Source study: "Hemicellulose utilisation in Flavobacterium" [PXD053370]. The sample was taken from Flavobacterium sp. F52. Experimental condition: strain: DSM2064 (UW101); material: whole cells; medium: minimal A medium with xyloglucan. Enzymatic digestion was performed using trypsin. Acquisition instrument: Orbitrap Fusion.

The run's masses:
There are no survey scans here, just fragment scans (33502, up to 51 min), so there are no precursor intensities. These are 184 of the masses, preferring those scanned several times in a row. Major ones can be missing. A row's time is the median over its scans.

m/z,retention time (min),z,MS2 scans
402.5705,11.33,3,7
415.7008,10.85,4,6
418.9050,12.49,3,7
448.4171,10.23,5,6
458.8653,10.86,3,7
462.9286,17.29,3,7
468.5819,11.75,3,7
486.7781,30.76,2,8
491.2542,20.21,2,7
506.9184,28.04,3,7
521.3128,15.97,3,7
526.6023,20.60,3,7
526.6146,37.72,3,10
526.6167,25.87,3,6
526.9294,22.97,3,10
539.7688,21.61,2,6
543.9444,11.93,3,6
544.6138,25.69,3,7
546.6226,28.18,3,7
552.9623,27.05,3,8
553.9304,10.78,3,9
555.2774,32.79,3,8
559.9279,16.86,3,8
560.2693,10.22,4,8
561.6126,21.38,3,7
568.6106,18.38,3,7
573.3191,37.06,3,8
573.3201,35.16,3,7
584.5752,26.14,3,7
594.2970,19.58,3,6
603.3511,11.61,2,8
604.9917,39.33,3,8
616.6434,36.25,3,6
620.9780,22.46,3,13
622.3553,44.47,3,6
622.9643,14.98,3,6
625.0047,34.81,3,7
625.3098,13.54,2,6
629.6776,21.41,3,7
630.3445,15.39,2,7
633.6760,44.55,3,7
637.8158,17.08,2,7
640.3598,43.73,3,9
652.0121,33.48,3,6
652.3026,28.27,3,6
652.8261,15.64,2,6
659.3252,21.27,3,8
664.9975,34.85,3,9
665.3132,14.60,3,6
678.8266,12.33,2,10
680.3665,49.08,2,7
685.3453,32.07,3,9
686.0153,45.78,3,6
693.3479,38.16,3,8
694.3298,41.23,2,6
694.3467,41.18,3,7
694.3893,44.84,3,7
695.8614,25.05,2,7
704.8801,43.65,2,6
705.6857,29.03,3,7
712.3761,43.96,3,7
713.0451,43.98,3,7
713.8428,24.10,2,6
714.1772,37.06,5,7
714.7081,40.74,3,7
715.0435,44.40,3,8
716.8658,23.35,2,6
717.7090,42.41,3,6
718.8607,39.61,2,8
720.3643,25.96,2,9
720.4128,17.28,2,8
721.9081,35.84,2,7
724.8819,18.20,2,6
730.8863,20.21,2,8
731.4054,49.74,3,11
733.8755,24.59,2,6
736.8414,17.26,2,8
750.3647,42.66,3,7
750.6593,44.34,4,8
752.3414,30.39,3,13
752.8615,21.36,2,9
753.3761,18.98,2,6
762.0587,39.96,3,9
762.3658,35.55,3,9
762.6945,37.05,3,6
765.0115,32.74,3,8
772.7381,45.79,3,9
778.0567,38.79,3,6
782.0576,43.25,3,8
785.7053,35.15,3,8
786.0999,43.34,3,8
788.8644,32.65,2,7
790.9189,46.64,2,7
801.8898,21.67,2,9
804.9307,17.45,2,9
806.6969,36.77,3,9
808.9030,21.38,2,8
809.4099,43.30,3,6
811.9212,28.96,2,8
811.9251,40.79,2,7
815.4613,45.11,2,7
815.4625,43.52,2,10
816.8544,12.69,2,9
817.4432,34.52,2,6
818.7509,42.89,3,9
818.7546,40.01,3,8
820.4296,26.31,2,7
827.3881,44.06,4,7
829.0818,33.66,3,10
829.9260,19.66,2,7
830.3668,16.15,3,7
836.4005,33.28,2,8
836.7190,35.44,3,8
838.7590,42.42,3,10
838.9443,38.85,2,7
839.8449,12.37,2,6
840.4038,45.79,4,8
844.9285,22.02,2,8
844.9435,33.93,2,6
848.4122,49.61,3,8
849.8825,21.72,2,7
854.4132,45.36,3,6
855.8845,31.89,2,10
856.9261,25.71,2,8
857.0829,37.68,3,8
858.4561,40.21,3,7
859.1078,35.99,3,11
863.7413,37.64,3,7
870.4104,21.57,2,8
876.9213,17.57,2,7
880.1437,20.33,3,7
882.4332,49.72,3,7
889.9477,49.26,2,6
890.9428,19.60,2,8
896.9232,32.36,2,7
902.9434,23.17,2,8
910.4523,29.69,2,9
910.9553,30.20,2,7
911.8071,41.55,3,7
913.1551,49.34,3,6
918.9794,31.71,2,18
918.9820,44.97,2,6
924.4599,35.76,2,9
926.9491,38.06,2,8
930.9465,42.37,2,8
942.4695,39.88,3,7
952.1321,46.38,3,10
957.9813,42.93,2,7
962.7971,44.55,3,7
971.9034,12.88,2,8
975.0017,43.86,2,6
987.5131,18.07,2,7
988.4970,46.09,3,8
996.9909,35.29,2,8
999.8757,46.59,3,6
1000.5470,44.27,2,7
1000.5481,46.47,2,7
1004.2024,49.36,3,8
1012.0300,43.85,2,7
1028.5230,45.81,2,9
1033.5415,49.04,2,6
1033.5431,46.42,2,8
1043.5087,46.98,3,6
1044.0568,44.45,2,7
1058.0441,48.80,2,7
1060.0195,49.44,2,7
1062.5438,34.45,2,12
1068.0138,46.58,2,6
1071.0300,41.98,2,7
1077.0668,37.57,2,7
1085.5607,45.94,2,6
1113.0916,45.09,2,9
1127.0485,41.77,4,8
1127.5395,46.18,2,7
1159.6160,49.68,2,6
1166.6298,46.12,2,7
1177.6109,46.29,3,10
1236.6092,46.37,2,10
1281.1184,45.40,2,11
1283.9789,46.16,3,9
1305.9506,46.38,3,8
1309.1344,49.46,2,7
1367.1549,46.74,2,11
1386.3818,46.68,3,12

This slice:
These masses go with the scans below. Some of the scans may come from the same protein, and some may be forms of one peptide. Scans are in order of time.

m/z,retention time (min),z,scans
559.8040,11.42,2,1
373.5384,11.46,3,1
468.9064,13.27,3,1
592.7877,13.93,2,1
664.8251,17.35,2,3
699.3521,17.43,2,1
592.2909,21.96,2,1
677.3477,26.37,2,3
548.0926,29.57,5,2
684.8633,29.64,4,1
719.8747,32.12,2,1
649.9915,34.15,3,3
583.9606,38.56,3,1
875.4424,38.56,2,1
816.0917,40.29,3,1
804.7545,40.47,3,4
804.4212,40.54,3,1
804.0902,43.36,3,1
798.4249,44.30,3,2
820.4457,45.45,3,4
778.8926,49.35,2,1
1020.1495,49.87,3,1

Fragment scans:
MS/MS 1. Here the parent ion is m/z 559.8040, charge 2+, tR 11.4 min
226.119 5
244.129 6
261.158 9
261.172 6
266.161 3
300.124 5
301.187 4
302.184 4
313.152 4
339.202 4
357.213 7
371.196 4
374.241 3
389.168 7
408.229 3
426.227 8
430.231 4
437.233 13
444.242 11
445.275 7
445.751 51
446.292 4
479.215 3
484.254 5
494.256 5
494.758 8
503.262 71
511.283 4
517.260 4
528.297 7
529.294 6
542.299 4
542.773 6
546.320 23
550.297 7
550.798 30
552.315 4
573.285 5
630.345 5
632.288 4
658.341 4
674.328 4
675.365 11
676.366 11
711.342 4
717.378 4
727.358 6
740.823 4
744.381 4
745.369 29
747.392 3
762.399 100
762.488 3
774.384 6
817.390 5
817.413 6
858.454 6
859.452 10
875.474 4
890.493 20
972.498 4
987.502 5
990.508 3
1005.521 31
Sequence: IDKSETALNK
Confidence: very strong
Alternative assignments: -
What each peak is:
244.13,y(2)-17
261.16,y(2)
339.20,b(3)-18
357.21,b(3)
374.24,y(3)
389.17,internal SETA
426.23,b(4)-18
437.23,y(8)-17(2+)
444.24,b(4)
445.28,y(4)
445.75,y(8)(2+)
494.26,y(9)-18(2+)
494.76,y(9)-17(2+)
503.26,y(9)(2+)
529.29,y(5)-17
546.32,y(5)
550.80,precursor-18(2+)
573.29,b(5)
658.34,y(6)-17
674.33,b(6)
675.37,y(6)
717.38,a(7)
727.36,b(7)-18
744.38,y(7)-18
745.37,b(7)
762.40,y(7)
858.45,b(8)
890.49,y(8)
972.50,b(9)
987.50,y(9)-18
1005.52,y(9)

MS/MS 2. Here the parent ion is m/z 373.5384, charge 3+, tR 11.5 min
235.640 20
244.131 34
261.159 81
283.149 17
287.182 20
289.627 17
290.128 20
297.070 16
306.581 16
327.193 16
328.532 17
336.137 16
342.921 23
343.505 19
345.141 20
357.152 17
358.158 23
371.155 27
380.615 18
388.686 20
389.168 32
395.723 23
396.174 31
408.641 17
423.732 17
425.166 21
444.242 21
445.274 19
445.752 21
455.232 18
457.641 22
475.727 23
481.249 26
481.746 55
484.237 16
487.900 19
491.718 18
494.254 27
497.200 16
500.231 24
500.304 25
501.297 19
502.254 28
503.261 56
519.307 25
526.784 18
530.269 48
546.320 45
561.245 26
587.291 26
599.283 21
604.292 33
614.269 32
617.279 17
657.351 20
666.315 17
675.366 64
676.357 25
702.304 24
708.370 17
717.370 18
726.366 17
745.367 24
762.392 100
Same neutral mass as scan 1, at another charge and at about the same time. Shared peaks include scan 1's b(4), b(7), y(4), y(5), y(6), y(7), y(8)(2+) and y(9)(2+).
Sequence: IDKSETALNK
Confidence: very strong
Alternative assignments: -
What each peak is:
244.13,y(2)-17
444.24,b(4)
445.27,y(4)
445.75,y(8)(2+)
494.25,y(9)-18(2+)
503.26,y(9)(2+)
546.32,y(5)
657.35,y(6)-18
675.37,y(6)
717.37,a(7)
745.37,b(7)
762.39,y(7)

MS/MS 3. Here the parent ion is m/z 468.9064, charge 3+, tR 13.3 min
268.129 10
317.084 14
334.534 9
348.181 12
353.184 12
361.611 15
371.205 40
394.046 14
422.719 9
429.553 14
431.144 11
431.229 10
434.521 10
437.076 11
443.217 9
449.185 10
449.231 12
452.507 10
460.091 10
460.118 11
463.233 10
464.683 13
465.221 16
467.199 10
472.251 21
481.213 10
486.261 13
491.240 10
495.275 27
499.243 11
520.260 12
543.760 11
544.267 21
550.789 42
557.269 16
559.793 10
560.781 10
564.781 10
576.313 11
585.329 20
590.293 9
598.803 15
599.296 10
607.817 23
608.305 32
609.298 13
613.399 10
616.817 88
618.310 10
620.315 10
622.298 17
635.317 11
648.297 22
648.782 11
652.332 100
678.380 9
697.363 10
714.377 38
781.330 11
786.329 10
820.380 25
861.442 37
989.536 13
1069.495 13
Sequence: TANEKFEITHSK
Confidence: very strong
Alternative assignments: -
What each peak is:
371.21,y(3)
422.72,y(7)-17(2+)
431.23,y(7)(2+)
463.23,precursor-17(3+)
472.25,y(4)
486.26,y(8)-18(2+)
495.28,y(8)(2+)
544.27,b(5)
550.79,y(9)-18(2+)
559.79,y(9)(2+)
585.33,y(5)
607.82,y(10)-18(2+)
608.31,y(10)-17(2+)
616.82,y(10)(2+)
652.33,y(11)(2+)
714.38,y(6)
820.38,b(7)
861.44,y(7)
989.54,y(8)

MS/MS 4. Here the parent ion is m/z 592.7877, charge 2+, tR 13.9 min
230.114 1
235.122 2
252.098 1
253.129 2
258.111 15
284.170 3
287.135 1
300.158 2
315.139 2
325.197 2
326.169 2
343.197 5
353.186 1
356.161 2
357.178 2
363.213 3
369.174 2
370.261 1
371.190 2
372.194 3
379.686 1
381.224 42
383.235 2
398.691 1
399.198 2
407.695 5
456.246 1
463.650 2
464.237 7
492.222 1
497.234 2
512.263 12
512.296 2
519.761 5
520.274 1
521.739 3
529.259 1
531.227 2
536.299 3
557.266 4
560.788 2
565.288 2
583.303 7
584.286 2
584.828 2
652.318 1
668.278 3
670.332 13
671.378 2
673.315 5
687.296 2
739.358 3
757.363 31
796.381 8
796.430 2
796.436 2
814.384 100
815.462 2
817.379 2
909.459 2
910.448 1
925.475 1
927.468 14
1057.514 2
Sequence: AGEIGSSAMPHK
Confidence: very strong
Alternative assignments: -
Source protein: Adenylosuccinate lyase (purB, A0A1G5I344, Flavobacterium anhuiense)
What each peak is:
230.11,a(3)
258.11,b(3)
284.17,y(2)
343.20,a(4)
353.19,b(4)-18
357.18,internal GEIG
363.21,y(3)-18
371.19,b(4)
381.22,y(3)
398.69,y(8)-18(2+)
407.70,y(8)(2+)
464.24,y(9)(2+)
497.23,b(6)-18
512.26,y(4)
519.76,y(10)-18(2+)
557.27,y(11)(2+)
583.30,y(5)
652.32,y(6)-18
670.33,y(6)
673.32,b(8)
739.36,y(7)-18
757.36,y(7)
796.38,y(8)-18
814.38,y(8)
909.46,y(9)-18
910.45,y(9)-17
927.47,y(9)

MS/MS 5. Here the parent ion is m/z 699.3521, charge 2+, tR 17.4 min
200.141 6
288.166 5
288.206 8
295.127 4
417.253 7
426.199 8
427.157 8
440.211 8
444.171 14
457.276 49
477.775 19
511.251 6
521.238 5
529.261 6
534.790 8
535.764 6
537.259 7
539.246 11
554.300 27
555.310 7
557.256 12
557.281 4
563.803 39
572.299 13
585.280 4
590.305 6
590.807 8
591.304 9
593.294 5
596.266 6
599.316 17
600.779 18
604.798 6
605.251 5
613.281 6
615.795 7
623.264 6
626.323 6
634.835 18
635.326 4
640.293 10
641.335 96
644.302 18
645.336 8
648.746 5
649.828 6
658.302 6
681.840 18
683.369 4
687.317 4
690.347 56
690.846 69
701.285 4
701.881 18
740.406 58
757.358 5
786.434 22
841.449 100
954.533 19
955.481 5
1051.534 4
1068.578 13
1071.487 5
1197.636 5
Sequence: EAENLTVSHEIR
Confidence: very strong
Alternative assignments: -
What each peak is:
288.21,y(2)
417.25,y(3)
444.17,b(4)
477.78,y(8)(2+)
529.26,a(5)
534.79,y(9)(2+)
539.25,b(5)-18
554.30,y(4)
557.26,b(5)
590.31,y(10)-18(2+)
590.81,y(10)-17(2+)
591.30,y(10)-17(2+) M+1
599.32,y(10)(2+)
626.32,y(11)-17(2+)
634.84,y(11)(2+)
640.29,b(6)-18
641.34,y(5)
658.30,b(6)
690.35,precursor-18(2+)
690.85,precursor-17(2+)
740.41,y(6)
757.36,b(7)
841.45,y(7)
954.53,y(8)
1051.53,y(9)-17
1068.58,y(9)
1197.64,y(10)

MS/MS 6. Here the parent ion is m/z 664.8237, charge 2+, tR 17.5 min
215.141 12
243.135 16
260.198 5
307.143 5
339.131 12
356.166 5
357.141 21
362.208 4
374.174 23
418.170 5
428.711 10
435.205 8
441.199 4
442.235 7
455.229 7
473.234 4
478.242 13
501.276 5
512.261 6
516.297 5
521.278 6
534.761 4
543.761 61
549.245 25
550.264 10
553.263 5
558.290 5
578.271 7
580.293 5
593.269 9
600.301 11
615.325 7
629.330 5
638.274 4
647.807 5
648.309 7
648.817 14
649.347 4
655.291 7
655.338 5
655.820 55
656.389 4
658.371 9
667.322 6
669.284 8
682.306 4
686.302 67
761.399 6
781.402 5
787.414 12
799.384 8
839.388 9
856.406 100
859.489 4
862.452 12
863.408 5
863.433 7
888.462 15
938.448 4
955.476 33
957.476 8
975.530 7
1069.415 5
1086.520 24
Sequence: EIMVGIHNQC(cam)K
Confidence: very strong
Alternative assignments: -
What each peak is:
215.14,a(2)
243.14,b(2)
307.14,y(2)
356.17,b(3)-18
374.17,b(3)
418.17,y(3)-17
428.71,y(7)(2+)
435.21,y(3)
455.23,b(4)-18
478.24,y(8)(2+)
543.76,y(9)(2+)
549.25,y(4)
600.30,y(10)(2+)
655.82,precursor-18(2+)
669.28,y(5)-17
686.30,y(5)
799.38,y(6)
839.39,y(7)-17
856.41,y(7)
938.45,y(8)-17
955.48,y(8)
1086.52,y(9)

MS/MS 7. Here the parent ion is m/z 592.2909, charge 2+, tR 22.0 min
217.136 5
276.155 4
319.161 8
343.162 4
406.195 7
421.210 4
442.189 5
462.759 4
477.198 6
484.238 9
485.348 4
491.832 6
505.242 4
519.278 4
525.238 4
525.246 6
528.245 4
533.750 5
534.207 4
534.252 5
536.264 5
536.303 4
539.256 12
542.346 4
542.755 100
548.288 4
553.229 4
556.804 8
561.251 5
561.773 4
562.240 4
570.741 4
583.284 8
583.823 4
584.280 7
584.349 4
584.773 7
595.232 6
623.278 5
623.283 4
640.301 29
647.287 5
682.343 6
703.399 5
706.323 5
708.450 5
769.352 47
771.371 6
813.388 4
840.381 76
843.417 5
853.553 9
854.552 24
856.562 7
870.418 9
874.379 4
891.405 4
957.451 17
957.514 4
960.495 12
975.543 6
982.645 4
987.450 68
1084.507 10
Sequence: VPFAETNSYR
Confidence: very strong
Alternative assignments: -
Source protein: Starch-binding associating with outer membrane (SAMN02927916_3776, A0ABY0M0G9, Flavobacterium anhuiense)
What each peak is:
533.75,y(9)-18(2+)
534.25,y(9)-18(2+) M+1
539.26,y(4)
542.76,y(9)(2+)
583.28,precursor-18(2+)
623.28,y(5)-17
640.30,y(5)
769.35,y(6)
840.38,y(7)
987.45,y(8)
1084.51,y(9)

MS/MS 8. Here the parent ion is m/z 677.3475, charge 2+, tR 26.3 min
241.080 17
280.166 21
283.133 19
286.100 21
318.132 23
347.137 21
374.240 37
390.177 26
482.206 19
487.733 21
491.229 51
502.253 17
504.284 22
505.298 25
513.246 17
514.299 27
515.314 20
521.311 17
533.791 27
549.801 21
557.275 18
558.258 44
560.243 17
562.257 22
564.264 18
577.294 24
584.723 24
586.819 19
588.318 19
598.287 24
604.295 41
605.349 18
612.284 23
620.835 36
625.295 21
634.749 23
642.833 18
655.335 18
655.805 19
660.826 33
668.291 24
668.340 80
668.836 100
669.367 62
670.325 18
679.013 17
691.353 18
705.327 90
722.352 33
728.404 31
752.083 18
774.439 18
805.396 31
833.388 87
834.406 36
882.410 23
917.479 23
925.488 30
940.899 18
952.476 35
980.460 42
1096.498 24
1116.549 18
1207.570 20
Sequence: RTNGEFQFNLK
Confidence: very strong
Alternative assignments: -
What each peak is:
374.24,y(3)
390.18,internal QFN
504.28,y(4)-17
521.31,y(4)
558.26,b(5)
604.30,b(10)(2+)
668.34,precursor-18(2+)
668.84,precursor-17(2+)
705.33,b(6)
805.40,a(7)
833.39,b(7)
925.49,y(7)
980.46,b(8)
1207.57,b(10)

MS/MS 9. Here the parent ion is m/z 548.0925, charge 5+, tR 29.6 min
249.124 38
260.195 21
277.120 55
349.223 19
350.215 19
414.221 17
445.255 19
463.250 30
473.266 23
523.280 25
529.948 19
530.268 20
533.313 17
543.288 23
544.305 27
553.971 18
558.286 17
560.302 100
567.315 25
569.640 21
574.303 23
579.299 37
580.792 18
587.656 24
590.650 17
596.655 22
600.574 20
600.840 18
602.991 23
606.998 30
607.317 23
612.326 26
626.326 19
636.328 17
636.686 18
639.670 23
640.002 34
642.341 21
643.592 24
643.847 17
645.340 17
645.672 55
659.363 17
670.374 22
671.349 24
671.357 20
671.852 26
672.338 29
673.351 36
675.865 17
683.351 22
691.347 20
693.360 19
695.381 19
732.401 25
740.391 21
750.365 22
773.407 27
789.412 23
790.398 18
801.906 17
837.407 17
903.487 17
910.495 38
Sequence: FELGKDVEFHGKPLHVTIEPNTTK
Confidence: strong
Alternative assignments: -
What each peak is:
249.12,a(2)
277.12,b(2)
350.22,internal LHV
463.25,y(4)
558.29,b(5)-17
560.30,y(5)
607.00,y(16)(3+)
645.67,b(17)(3+)
672.34,b(6)-18
789.41,b(7)

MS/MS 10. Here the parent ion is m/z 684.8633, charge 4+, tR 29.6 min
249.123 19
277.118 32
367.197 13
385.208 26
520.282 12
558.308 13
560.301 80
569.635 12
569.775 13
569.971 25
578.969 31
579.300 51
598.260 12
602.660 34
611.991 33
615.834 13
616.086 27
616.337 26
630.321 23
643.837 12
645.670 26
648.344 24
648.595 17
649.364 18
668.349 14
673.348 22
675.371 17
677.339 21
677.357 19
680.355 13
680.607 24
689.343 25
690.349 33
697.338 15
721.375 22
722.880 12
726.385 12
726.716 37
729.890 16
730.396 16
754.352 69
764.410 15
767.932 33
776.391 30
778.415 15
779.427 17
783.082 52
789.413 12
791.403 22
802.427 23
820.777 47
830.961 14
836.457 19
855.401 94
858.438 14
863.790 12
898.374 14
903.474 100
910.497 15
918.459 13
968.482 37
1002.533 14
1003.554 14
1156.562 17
Same neutral mass as scan 9, in a different charge state and at about the same time. Shared peaks include scan 9's b(2), b(7), b(17)(3+) and y(5).
Sequence: FELGKDVEFHGKPLHVTIEPNTTK
Confidence: very strong
Alternative assignments: -
What each peak is:
249.12,a(2)
277.12,b(2)
560.30,y(5)
578.97,b(15)(3+)
579.30,b(15)(3+) M+1
611.99,b(16)(3+)
615.83,y(22)(4+)
616.09,y(22)(4+) M+1
616.34,y(22)(4+) M+2
645.67,b(17)(3+)
675.37,y(12)(2+)
680.36,precursor-18(4+)
680.61,precursor-17(4+)
689.34,y(6)
690.35,b(6)
721.38,y(19)(3+)
726.39,b(19)(3+)
767.93,y(14)(2+)
783.08,y(21)(3+)
789.41,b(7)
802.43,y(7)
820.78,y(22)(3+)
836.46,y(15)(2+)
863.79,y(23)(3+)
903.47,y(8)
918.46,b(8)
1002.53,y(9)
Looks chimeric with: LTSTITGVEM(ox)FR [z=2] - y(4) 598.26, y(6) 754.35, y(7) 855.40, y(8) 968.48, y(10) 1156.56

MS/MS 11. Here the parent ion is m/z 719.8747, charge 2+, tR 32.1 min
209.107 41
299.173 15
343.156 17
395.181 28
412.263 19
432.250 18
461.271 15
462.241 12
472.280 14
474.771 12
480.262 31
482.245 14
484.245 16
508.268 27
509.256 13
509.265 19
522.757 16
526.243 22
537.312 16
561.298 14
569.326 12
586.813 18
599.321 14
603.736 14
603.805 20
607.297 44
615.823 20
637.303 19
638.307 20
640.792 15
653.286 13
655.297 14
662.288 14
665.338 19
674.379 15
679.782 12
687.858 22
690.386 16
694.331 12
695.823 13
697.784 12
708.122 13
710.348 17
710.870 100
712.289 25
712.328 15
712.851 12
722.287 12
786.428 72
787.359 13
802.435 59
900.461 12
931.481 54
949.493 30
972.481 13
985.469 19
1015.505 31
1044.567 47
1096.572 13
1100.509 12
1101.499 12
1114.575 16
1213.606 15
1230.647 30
Sequence: HAWIEGAIESGIR
Confidence: very strong
Alternative assignments: -
What each peak is:
209.11,b(2)
395.18,b(3)
432.25,y(4)
508.27,b(4)
561.30,y(5)
615.82,y(11)(2+)
637.30,b(5)
674.38,y(6)
694.33,b(6)
710.87,precursor-18(2+)
802.44,y(8)
931.48,y(9)
1044.57,y(10)
1213.61,y(11)-17
1230.65,y(11)

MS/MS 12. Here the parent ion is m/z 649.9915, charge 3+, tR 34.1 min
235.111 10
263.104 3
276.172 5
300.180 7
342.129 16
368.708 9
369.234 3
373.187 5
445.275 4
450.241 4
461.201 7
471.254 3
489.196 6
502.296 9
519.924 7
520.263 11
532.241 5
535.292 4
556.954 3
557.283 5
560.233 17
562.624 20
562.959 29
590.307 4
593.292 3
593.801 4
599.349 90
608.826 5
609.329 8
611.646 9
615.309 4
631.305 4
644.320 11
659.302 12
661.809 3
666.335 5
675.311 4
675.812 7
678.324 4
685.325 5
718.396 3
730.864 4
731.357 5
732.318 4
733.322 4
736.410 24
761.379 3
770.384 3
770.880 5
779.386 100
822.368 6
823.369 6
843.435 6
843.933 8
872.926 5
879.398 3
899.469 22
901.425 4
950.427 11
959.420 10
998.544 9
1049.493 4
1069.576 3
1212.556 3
Sequence: DFKPEDFAVYHPGGALGK
Confidence: very strong
Alternative assignments: -
Source protein: KpsF/GutQ family protein (NU08_3020, A0A444VWB2, Flavobacterium anhuiense)
What each peak is:
235.11,a(2)
263.10,b(2)
276.17,internal FK
300.18,y(7)(2+)
342.13,internal PED
368.71,y(8)(2+)
373.19,b(3)-18
445.28,y(5)
450.24,y(9)(2+)
489.20,internal PEDF
502.30,y(6)
519.92,y(15)(3+)
520.26,y(15)(3+) M+1
535.29,y(11)(2+)
560.23,internal PEDFA
562.62,y(16)(3+)
562.96,y(16)(3+) M+1
599.35,y(7)
608.83,y(12)(2+)
611.65,y(17)(3+)
644.32,precursor-17(3+)
659.30,internal PEDFAV
666.34,y(13)(2+)
675.31,b(11)(2+)
730.86,y(14)(2+)
732.32,b(6)
736.41,y(8)
770.38,y(15)-18(2+)
770.88,y(15)-17(2+)
779.39,y(15)(2+)
843.44,y(16)(2+)
843.93,y(16)(2+) M+1
872.93,b(16)(2+)
879.40,b(7)
899.47,y(9)
901.43,b(17)(2+)
950.43,b(8)
998.54,y(10)
1049.49,b(9)
1069.58,y(11)
1212.56,b(10)

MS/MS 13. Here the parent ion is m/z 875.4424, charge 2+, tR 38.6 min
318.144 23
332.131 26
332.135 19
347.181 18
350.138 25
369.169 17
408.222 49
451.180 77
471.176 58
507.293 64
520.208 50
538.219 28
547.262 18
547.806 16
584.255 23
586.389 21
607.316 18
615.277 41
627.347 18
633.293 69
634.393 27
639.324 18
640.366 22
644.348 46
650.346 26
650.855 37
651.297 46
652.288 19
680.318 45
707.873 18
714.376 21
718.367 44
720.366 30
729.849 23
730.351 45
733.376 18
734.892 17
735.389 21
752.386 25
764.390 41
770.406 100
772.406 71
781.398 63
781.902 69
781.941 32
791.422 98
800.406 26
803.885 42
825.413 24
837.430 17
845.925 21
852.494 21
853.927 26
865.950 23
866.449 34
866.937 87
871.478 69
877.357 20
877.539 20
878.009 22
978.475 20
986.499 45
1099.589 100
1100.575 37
Sequence: TSFDSIIDVQHVNFK
Confidence: very strong
Alternative assignments: -
What each peak is:
318.14,b(3)-18
408.22,y(3)
451.18,b(4)
507.29,y(4)
520.21,b(5)-18
538.22,b(5)
633.29,b(6)-18
644.35,y(5)
650.35,y(11)(2+)
651.30,b(6)
707.87,y(12)(2+)
764.39,b(7)
772.41,y(6)
781.40,y(13)(2+)
781.90,y(13)(2+) M+1
866.45,precursor-18(2+)
866.94,precursor-17(2+)
871.48,y(7)
978.48,b(9)
986.50,y(8)
1099.59,y(9)

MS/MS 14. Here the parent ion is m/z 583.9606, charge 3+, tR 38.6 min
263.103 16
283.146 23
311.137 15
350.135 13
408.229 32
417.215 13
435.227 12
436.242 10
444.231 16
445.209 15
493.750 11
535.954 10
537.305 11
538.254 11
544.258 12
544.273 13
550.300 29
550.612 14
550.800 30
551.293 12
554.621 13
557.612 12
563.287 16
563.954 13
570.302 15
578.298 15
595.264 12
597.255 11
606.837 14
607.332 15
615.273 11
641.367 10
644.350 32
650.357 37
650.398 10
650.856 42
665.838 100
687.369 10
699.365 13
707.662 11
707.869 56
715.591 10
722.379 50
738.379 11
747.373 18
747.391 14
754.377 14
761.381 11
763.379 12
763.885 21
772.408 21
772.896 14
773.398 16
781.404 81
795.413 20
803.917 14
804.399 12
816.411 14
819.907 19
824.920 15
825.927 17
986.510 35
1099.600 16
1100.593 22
Same neutral mass as scan 13, in a different charge state and at about the same time. Recurring here: that scan's y(3), y(5), y(6), y(8), y(9), y(11)(2+), y(12)(2+) and y(13)(2+).
Sequence: TSFDSIIDVQHVNFK
Confidence: very strong
Alternative assignments: -
What each peak is:
350.14,internal SFD
408.23,y(3)
436.24,y(7)(2+)
493.75,y(8)(2+)
550.30,y(9)(2+)
550.80,y(9)(2+) M+1
578.30,precursor-17(3+)
606.84,y(10)(2+)
644.35,y(5)
650.36,y(11)(2+)
650.86,y(11)(2+) M+1
699.37,y(12)-17(2+)
707.87,y(12)(2+)
772.41,y(6)
772.90,y(13)-17(2+)
773.40,y(13)-17(2+) M+1
781.40,y(13)(2+)
816.41,y(14)-17(2+)
824.92,y(14)(2+)
986.51,y(8)
1099.60,y(9)

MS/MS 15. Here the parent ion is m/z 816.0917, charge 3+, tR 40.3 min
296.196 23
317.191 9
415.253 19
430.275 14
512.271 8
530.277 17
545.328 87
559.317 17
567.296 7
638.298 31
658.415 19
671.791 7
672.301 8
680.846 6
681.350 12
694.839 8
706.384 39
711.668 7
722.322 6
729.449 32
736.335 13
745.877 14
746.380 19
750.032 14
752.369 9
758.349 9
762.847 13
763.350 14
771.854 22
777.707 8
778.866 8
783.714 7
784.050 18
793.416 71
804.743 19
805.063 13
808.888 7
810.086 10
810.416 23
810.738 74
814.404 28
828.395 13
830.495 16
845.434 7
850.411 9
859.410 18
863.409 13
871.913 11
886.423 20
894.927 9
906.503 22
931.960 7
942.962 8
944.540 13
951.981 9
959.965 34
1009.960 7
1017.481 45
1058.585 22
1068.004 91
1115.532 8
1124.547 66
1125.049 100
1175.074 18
Sequence: EFIHFGLTSQDINNTAIPLSTK
Confidence: strong
Alternative assignments: -
Source protein: Adenylosuccinate lyase (purB, A0A1G5I344, Flavobacterium anhuiense)
What each peak is:
545.33,y(5)
638.30,b(11)(2+)
658.42,y(6)
694.84,b(12)(2+)
729.45,y(7)
808.89,b(14)(2+)
810.09,precursor-18(3+)
810.42,precursor-17(3+)
830.50,y(8)
850.41,b(15)-18(2+)
859.41,b(15)(2+)
886.42,b(16)-17(2+)
894.93,b(16)(2+)
942.96,b(17)-17(2+)
944.54,y(9)
951.98,y(18)-17(2+)
1058.59,y(10)
Looks chimeric with: VTLTDGSFHPVDSDALSFELAAR [z=3] - y(3) 317.19, b(4) 415.25, y(4) 430.28, b(5) 530.28, y(5) 559.32, y(6) 706.38, y(7) 793.42, y(8) 906.50

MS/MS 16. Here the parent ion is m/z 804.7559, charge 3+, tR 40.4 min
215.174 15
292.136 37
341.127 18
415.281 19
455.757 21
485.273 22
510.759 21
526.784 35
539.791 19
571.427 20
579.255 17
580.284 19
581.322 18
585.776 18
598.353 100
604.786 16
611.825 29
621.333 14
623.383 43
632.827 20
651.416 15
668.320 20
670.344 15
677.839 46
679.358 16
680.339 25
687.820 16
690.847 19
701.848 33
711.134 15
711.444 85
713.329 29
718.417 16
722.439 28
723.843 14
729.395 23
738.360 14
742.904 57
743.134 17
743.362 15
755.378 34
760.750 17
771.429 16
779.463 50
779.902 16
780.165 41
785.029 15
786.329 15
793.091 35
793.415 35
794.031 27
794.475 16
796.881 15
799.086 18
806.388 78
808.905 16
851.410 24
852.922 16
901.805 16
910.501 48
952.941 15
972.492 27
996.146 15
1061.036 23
Sequence: DKQLILGN(deam)GTMQTTMGVTYLVK
Confidence: moderate
Alternative assignments: DKQLILGNGTMQ(deam)TTMGVTYLVK (very weak); DKQLILGNGTMQTTMGVTYLVK via the M+1 peak (very weak)
What each peak is under the best match:
455.76,y(8)(2+)
485.27,b(4)
581.32,b(5)-17
598.35,b(5)
611.83,y(11)-18(2+)
623.38,y(5)
677.84,y(12)-17(2+)
711.44,b(6)
722.44,y(6)
743.36,b(14)-17(2+)
779.46,y(7)
799.09,precursor-17(3+)
851.41,y(16)(2+)
910.50,y(8)

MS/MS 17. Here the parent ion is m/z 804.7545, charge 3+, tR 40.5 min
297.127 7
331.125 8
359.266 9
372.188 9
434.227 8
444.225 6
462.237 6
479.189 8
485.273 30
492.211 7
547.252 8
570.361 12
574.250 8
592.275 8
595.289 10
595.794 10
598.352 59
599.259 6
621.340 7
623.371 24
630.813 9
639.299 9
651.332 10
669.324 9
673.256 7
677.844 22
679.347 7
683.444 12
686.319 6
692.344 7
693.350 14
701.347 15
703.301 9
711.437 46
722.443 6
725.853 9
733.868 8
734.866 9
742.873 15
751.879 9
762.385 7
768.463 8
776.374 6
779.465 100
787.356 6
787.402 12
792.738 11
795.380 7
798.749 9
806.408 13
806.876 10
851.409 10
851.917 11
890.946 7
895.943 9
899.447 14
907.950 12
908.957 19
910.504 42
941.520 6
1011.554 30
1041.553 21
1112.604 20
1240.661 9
Sequence: DKQLILGN(deam)GTMQTTMGVTYLVK
Confidence: strong
Alternative assignments: -
What each peak is:
331.13,internal GN(deam)GT
359.27,y(3)
372.19,b(3)
462.24,b(9)-17(2+)
485.27,b(4)
570.36,a(5)
598.35,b(5)
623.37,y(5)
677.84,y(12)-17(2+)
683.44,a(6)
692.34,b(13)-18(2+)
701.35,b(13)(2+)
711.44,b(6)
722.44,y(6)
742.87,b(14)-18(2+)
751.88,b(14)(2+)
768.46,b(7)
779.47,y(7)
798.75,precursor-18(3+)
851.41,y(16)(2+)
851.92,y(16)(2+) M+1
899.45,y(17)-17(2+)
907.95,y(17)(2+)
910.50,y(8)
1011.55,y(9)
1041.55,b(10)
1112.60,y(10)
1240.66,y(11)

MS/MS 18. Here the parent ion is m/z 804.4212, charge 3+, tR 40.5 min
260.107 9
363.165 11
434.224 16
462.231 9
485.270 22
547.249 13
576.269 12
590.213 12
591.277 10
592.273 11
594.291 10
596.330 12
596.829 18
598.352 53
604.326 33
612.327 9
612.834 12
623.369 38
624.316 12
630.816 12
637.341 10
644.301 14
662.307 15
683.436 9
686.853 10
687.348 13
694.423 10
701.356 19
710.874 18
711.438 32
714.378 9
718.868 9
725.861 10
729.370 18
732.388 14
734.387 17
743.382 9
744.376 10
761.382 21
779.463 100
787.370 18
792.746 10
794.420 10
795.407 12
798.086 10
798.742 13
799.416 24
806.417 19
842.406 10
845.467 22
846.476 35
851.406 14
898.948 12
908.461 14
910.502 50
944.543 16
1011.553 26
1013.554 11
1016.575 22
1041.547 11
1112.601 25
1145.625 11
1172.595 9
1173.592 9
Against scan 17, the neutral mass is about 1.00 Da lighter. Recurring here: scan 17's b(4), b(5), b(6), y(5), y(7), y(8), y(9) and y(10).
Sequence: DKQLILGNGTMQTTMGVTYLVK
Confidence: strong
Alternative assignments: -
What each peak is:
485.27,b(4)
598.35,b(5)
623.37,y(5)
711.44,b(6)
779.46,y(7)
798.74,precursor-17(3+)
842.41,y(16)-17(2+)
898.95,y(17)-17(2+)
910.50,y(8)
1011.55,y(9)
1112.60,y(10)
Looks chimeric with: VSFQEAVIQGLATDK [z=2] - y(4) 434.22, b(4) 462.23, b(5) 591.28, y(6) 604.33, b(6) 662.31, y(7) 732.39, b(7) 761.38, y(8) 845.47, y(9) 944.54

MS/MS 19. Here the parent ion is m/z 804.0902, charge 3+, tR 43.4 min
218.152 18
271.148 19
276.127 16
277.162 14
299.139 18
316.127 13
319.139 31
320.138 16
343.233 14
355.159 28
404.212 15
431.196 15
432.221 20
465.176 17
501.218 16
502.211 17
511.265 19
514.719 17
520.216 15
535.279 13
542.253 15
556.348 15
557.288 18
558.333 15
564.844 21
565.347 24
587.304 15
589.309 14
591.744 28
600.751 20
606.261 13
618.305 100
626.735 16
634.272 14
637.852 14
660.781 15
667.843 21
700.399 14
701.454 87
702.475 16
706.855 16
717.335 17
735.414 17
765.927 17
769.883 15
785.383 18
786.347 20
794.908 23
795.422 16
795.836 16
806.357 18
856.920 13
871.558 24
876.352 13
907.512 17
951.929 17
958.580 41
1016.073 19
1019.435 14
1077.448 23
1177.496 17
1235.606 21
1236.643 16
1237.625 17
Sequence: DKPM(ox)DELSSYVGISGLGLTLGIK via the M+1 peak
Confidence: moderate
Alternative assignments: -
What each peak is:
501.22,b(9)-18(2+)
556.35,y(12)-17(2+)
564.84,y(12)(2+)
565.35,y(12)(2+) M+1
591.74,b(10)(2+)
660.78,b(12)-18(2+)
701.45,y(7)
717.34,b(13)-18(2+)
871.56,y(9)
958.58,y(10)
1019.44,b(9)

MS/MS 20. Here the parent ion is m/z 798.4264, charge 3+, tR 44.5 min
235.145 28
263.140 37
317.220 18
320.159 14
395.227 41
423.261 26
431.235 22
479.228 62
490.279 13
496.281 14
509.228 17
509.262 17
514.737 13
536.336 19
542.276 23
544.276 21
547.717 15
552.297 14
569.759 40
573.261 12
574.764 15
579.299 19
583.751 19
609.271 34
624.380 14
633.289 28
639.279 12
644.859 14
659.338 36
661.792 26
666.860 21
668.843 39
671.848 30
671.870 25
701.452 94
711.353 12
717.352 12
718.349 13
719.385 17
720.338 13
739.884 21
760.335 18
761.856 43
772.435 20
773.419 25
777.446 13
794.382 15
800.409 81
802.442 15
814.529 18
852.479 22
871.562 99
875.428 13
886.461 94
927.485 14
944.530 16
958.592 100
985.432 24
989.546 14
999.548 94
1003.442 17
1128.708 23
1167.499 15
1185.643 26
Sequence: DKPMDELSSYVGISGLGLTLGIK
Confidence: strong
Alternative assignments: -
What each peak is:
317.22,y(3)
320.16,internal YVG
536.34,y(11)(2+)
583.75,b(10)(2+)
633.29,b(11)(2+)
661.79,b(12)(2+)
701.45,y(7)
718.35,b(13)(2+)
761.86,b(14)(2+)
814.53,y(8)
871.56,y(9)
875.43,b(17)(2+)
958.59,y(10)
985.43,b(9)-18
1003.44,b(9)
1128.71,y(12)
Looks chimeric with: VYFSVLNLYTFTK [z=2] - b(2) 263.14, y(3) 395.23, y(5) 659.34, y(7) 886.46, y(8) 999.55, y(10) 1185.64

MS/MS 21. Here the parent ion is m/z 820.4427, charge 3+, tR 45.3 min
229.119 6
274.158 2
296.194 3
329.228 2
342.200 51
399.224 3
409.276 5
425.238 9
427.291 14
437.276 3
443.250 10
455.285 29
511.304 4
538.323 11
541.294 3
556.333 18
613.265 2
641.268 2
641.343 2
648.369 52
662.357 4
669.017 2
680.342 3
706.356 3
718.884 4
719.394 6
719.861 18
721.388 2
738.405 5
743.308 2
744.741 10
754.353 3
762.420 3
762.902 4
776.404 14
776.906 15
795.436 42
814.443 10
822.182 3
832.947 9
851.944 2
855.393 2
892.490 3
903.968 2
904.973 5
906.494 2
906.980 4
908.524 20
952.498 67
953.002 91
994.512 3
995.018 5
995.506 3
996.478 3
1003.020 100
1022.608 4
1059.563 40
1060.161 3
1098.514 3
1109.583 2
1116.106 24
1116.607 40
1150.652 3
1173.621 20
Sequence: IDLITPNYHEIEILFPGFISK
Confidence: very strong
Alternative assignments: -
What each peak is:
229.12,b(2)
342.20,b(3)
427.29,a(4)
437.28,b(4)-18
443.25,internal DLIT
455.29,b(4)
511.30,y(9)(2+)
538.32,b(5)-18
556.33,b(5)
641.27,internal PNYHE
648.37,y(6)
719.86,b(12)(2+)
754.35,internal PNYHEI
776.40,b(13)(2+)
776.91,b(13)(2+) M+1
795.44,y(7)
814.44,precursor-18(3+)
832.95,b(14)(2+)
903.97,y(15)(2+)
908.52,y(8)
952.50,y(16)(2+)
953.00,y(16)(2+) M+1
994.51,y(17)-17(2+)
995.02,y(17)-17(2+) M+1
1003.02,y(17)(2+)
1059.56,y(18)(2+)
1116.11,y(19)(2+)
1116.61,y(19)(2+) M+1
1150.65,y(10)
1173.62,y(20)(2+)

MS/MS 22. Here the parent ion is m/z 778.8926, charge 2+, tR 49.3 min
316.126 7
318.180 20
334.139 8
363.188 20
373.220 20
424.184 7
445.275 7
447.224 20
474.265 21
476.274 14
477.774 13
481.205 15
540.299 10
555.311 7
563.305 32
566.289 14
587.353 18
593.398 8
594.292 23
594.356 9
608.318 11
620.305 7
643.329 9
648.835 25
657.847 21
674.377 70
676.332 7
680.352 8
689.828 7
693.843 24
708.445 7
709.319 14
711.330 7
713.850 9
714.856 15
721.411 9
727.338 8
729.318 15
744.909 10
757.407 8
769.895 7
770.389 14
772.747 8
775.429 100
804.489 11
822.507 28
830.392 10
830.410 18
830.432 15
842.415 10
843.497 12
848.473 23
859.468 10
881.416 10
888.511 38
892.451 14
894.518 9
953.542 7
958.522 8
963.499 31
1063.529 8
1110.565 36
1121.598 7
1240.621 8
Sequence: LGFEFDATISLSEK
Confidence: very strong
Alternative assignments: -
What each peak is:
318.18,b(3)
334.14,internal GFE
363.19,y(3)
424.18,internal FEF
447.22,b(4)
476.27,y(4)
481.21,internal GFEF
563.31,y(5)
594.29,b(5)
620.31,y(11)(2+)
693.84,y(12)(2+)
709.32,b(6)
769.90,precursor-18(2+)
770.39,precursor-17(2+)
848.47,y(8)
963.50,y(9)
1110.57,y(10)

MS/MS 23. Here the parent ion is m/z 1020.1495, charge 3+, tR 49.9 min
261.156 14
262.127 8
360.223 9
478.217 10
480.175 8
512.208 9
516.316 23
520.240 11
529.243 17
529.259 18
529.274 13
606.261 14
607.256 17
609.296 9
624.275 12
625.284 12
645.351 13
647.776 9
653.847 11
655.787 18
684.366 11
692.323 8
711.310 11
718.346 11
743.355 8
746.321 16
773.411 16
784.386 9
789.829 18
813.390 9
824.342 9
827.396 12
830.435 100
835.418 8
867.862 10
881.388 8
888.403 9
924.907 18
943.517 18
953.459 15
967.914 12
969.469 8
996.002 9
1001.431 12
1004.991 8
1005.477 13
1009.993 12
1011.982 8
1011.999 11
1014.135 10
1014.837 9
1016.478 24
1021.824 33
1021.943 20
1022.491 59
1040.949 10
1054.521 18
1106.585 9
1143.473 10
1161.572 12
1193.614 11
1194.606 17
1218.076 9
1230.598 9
Sequence: NFSFGASGGSETSVYSSSLSYLGQEGVVGGK
Confidence: strong
Alternative assignments: -
What each peak is:
261.16,y(3)
360.22,y(4)
478.22,b(4)-18
516.32,y(6)
606.26,b(6)-18
607.26,b(6)-17
624.28,b(6)
645.35,y(7)
653.85,y(13)(2+)
711.31,b(7)
773.41,y(8)
784.39,y(16)(2+)
830.44,y(9)
943.52,y(10)
1014.14,precursor-18(3+)
1106.59,y(11)
1193.61,y(12)
1218.08,y(25)(2+)

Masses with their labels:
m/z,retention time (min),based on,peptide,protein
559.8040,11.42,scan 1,IDKSETALNK,-
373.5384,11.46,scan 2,IDKSETALNK,-
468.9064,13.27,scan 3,TANEKFEITHSK,-
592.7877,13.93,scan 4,AGEIGSSAMPHK,purB
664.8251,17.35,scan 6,EIMVGIHNQC(cam)K,-
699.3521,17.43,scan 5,EAENLTVSHEIR,-
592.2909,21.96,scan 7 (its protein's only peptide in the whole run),VPFAETNSYR,Starch-binding associating with outer membrane (A0ABY0M0G9) (rests on one peptide)
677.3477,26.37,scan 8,RTNGEFQFNLK,-
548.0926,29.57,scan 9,FELGKDVEFHGKPLHVTIEPNTTK,-
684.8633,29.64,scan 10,FELGKDVEFHGKPLHVTIEPNTTK,-
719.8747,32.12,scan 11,HAWIEGAIESGIR,-
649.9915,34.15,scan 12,DFKPEDFAVYHPGGALGK,KpsF/GutQ family protein (A0A444VWB2)
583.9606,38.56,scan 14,TSFDSIIDVQHVNFK,-
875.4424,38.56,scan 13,TSFDSIIDVQHVNFK,-
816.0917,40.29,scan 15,EFIHFGLTSQDINNTAIPLSTK,purB
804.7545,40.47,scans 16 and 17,DKQLILGN(deam)GTMQTTMGVTYLVK,-
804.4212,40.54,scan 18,DKQLILGNGTMQTTMGVTYLVK,-
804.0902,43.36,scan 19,DKPM(ox)DELSSYVGISGLGLTLGIK via the M+1 peak (uncertain),-
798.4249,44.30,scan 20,DKPMDELSSYVGISGLGLTLGIK,-
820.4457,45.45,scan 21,IDLITPNYHEIEILFPGFISK,-
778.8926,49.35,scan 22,LGFEFDATISLSEK,-
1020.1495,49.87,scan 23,NFSFGASGGSETSVYSSSLSYLGQEGVVGGK,-

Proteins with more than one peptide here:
- Scans 4 and 15: 2 peptides of Adenylosuccinate lyase (purB, A0A1G5I344, Flavobacterium anhuiense). These scans cover residues 114-135 and 290-301 of its 448 residues.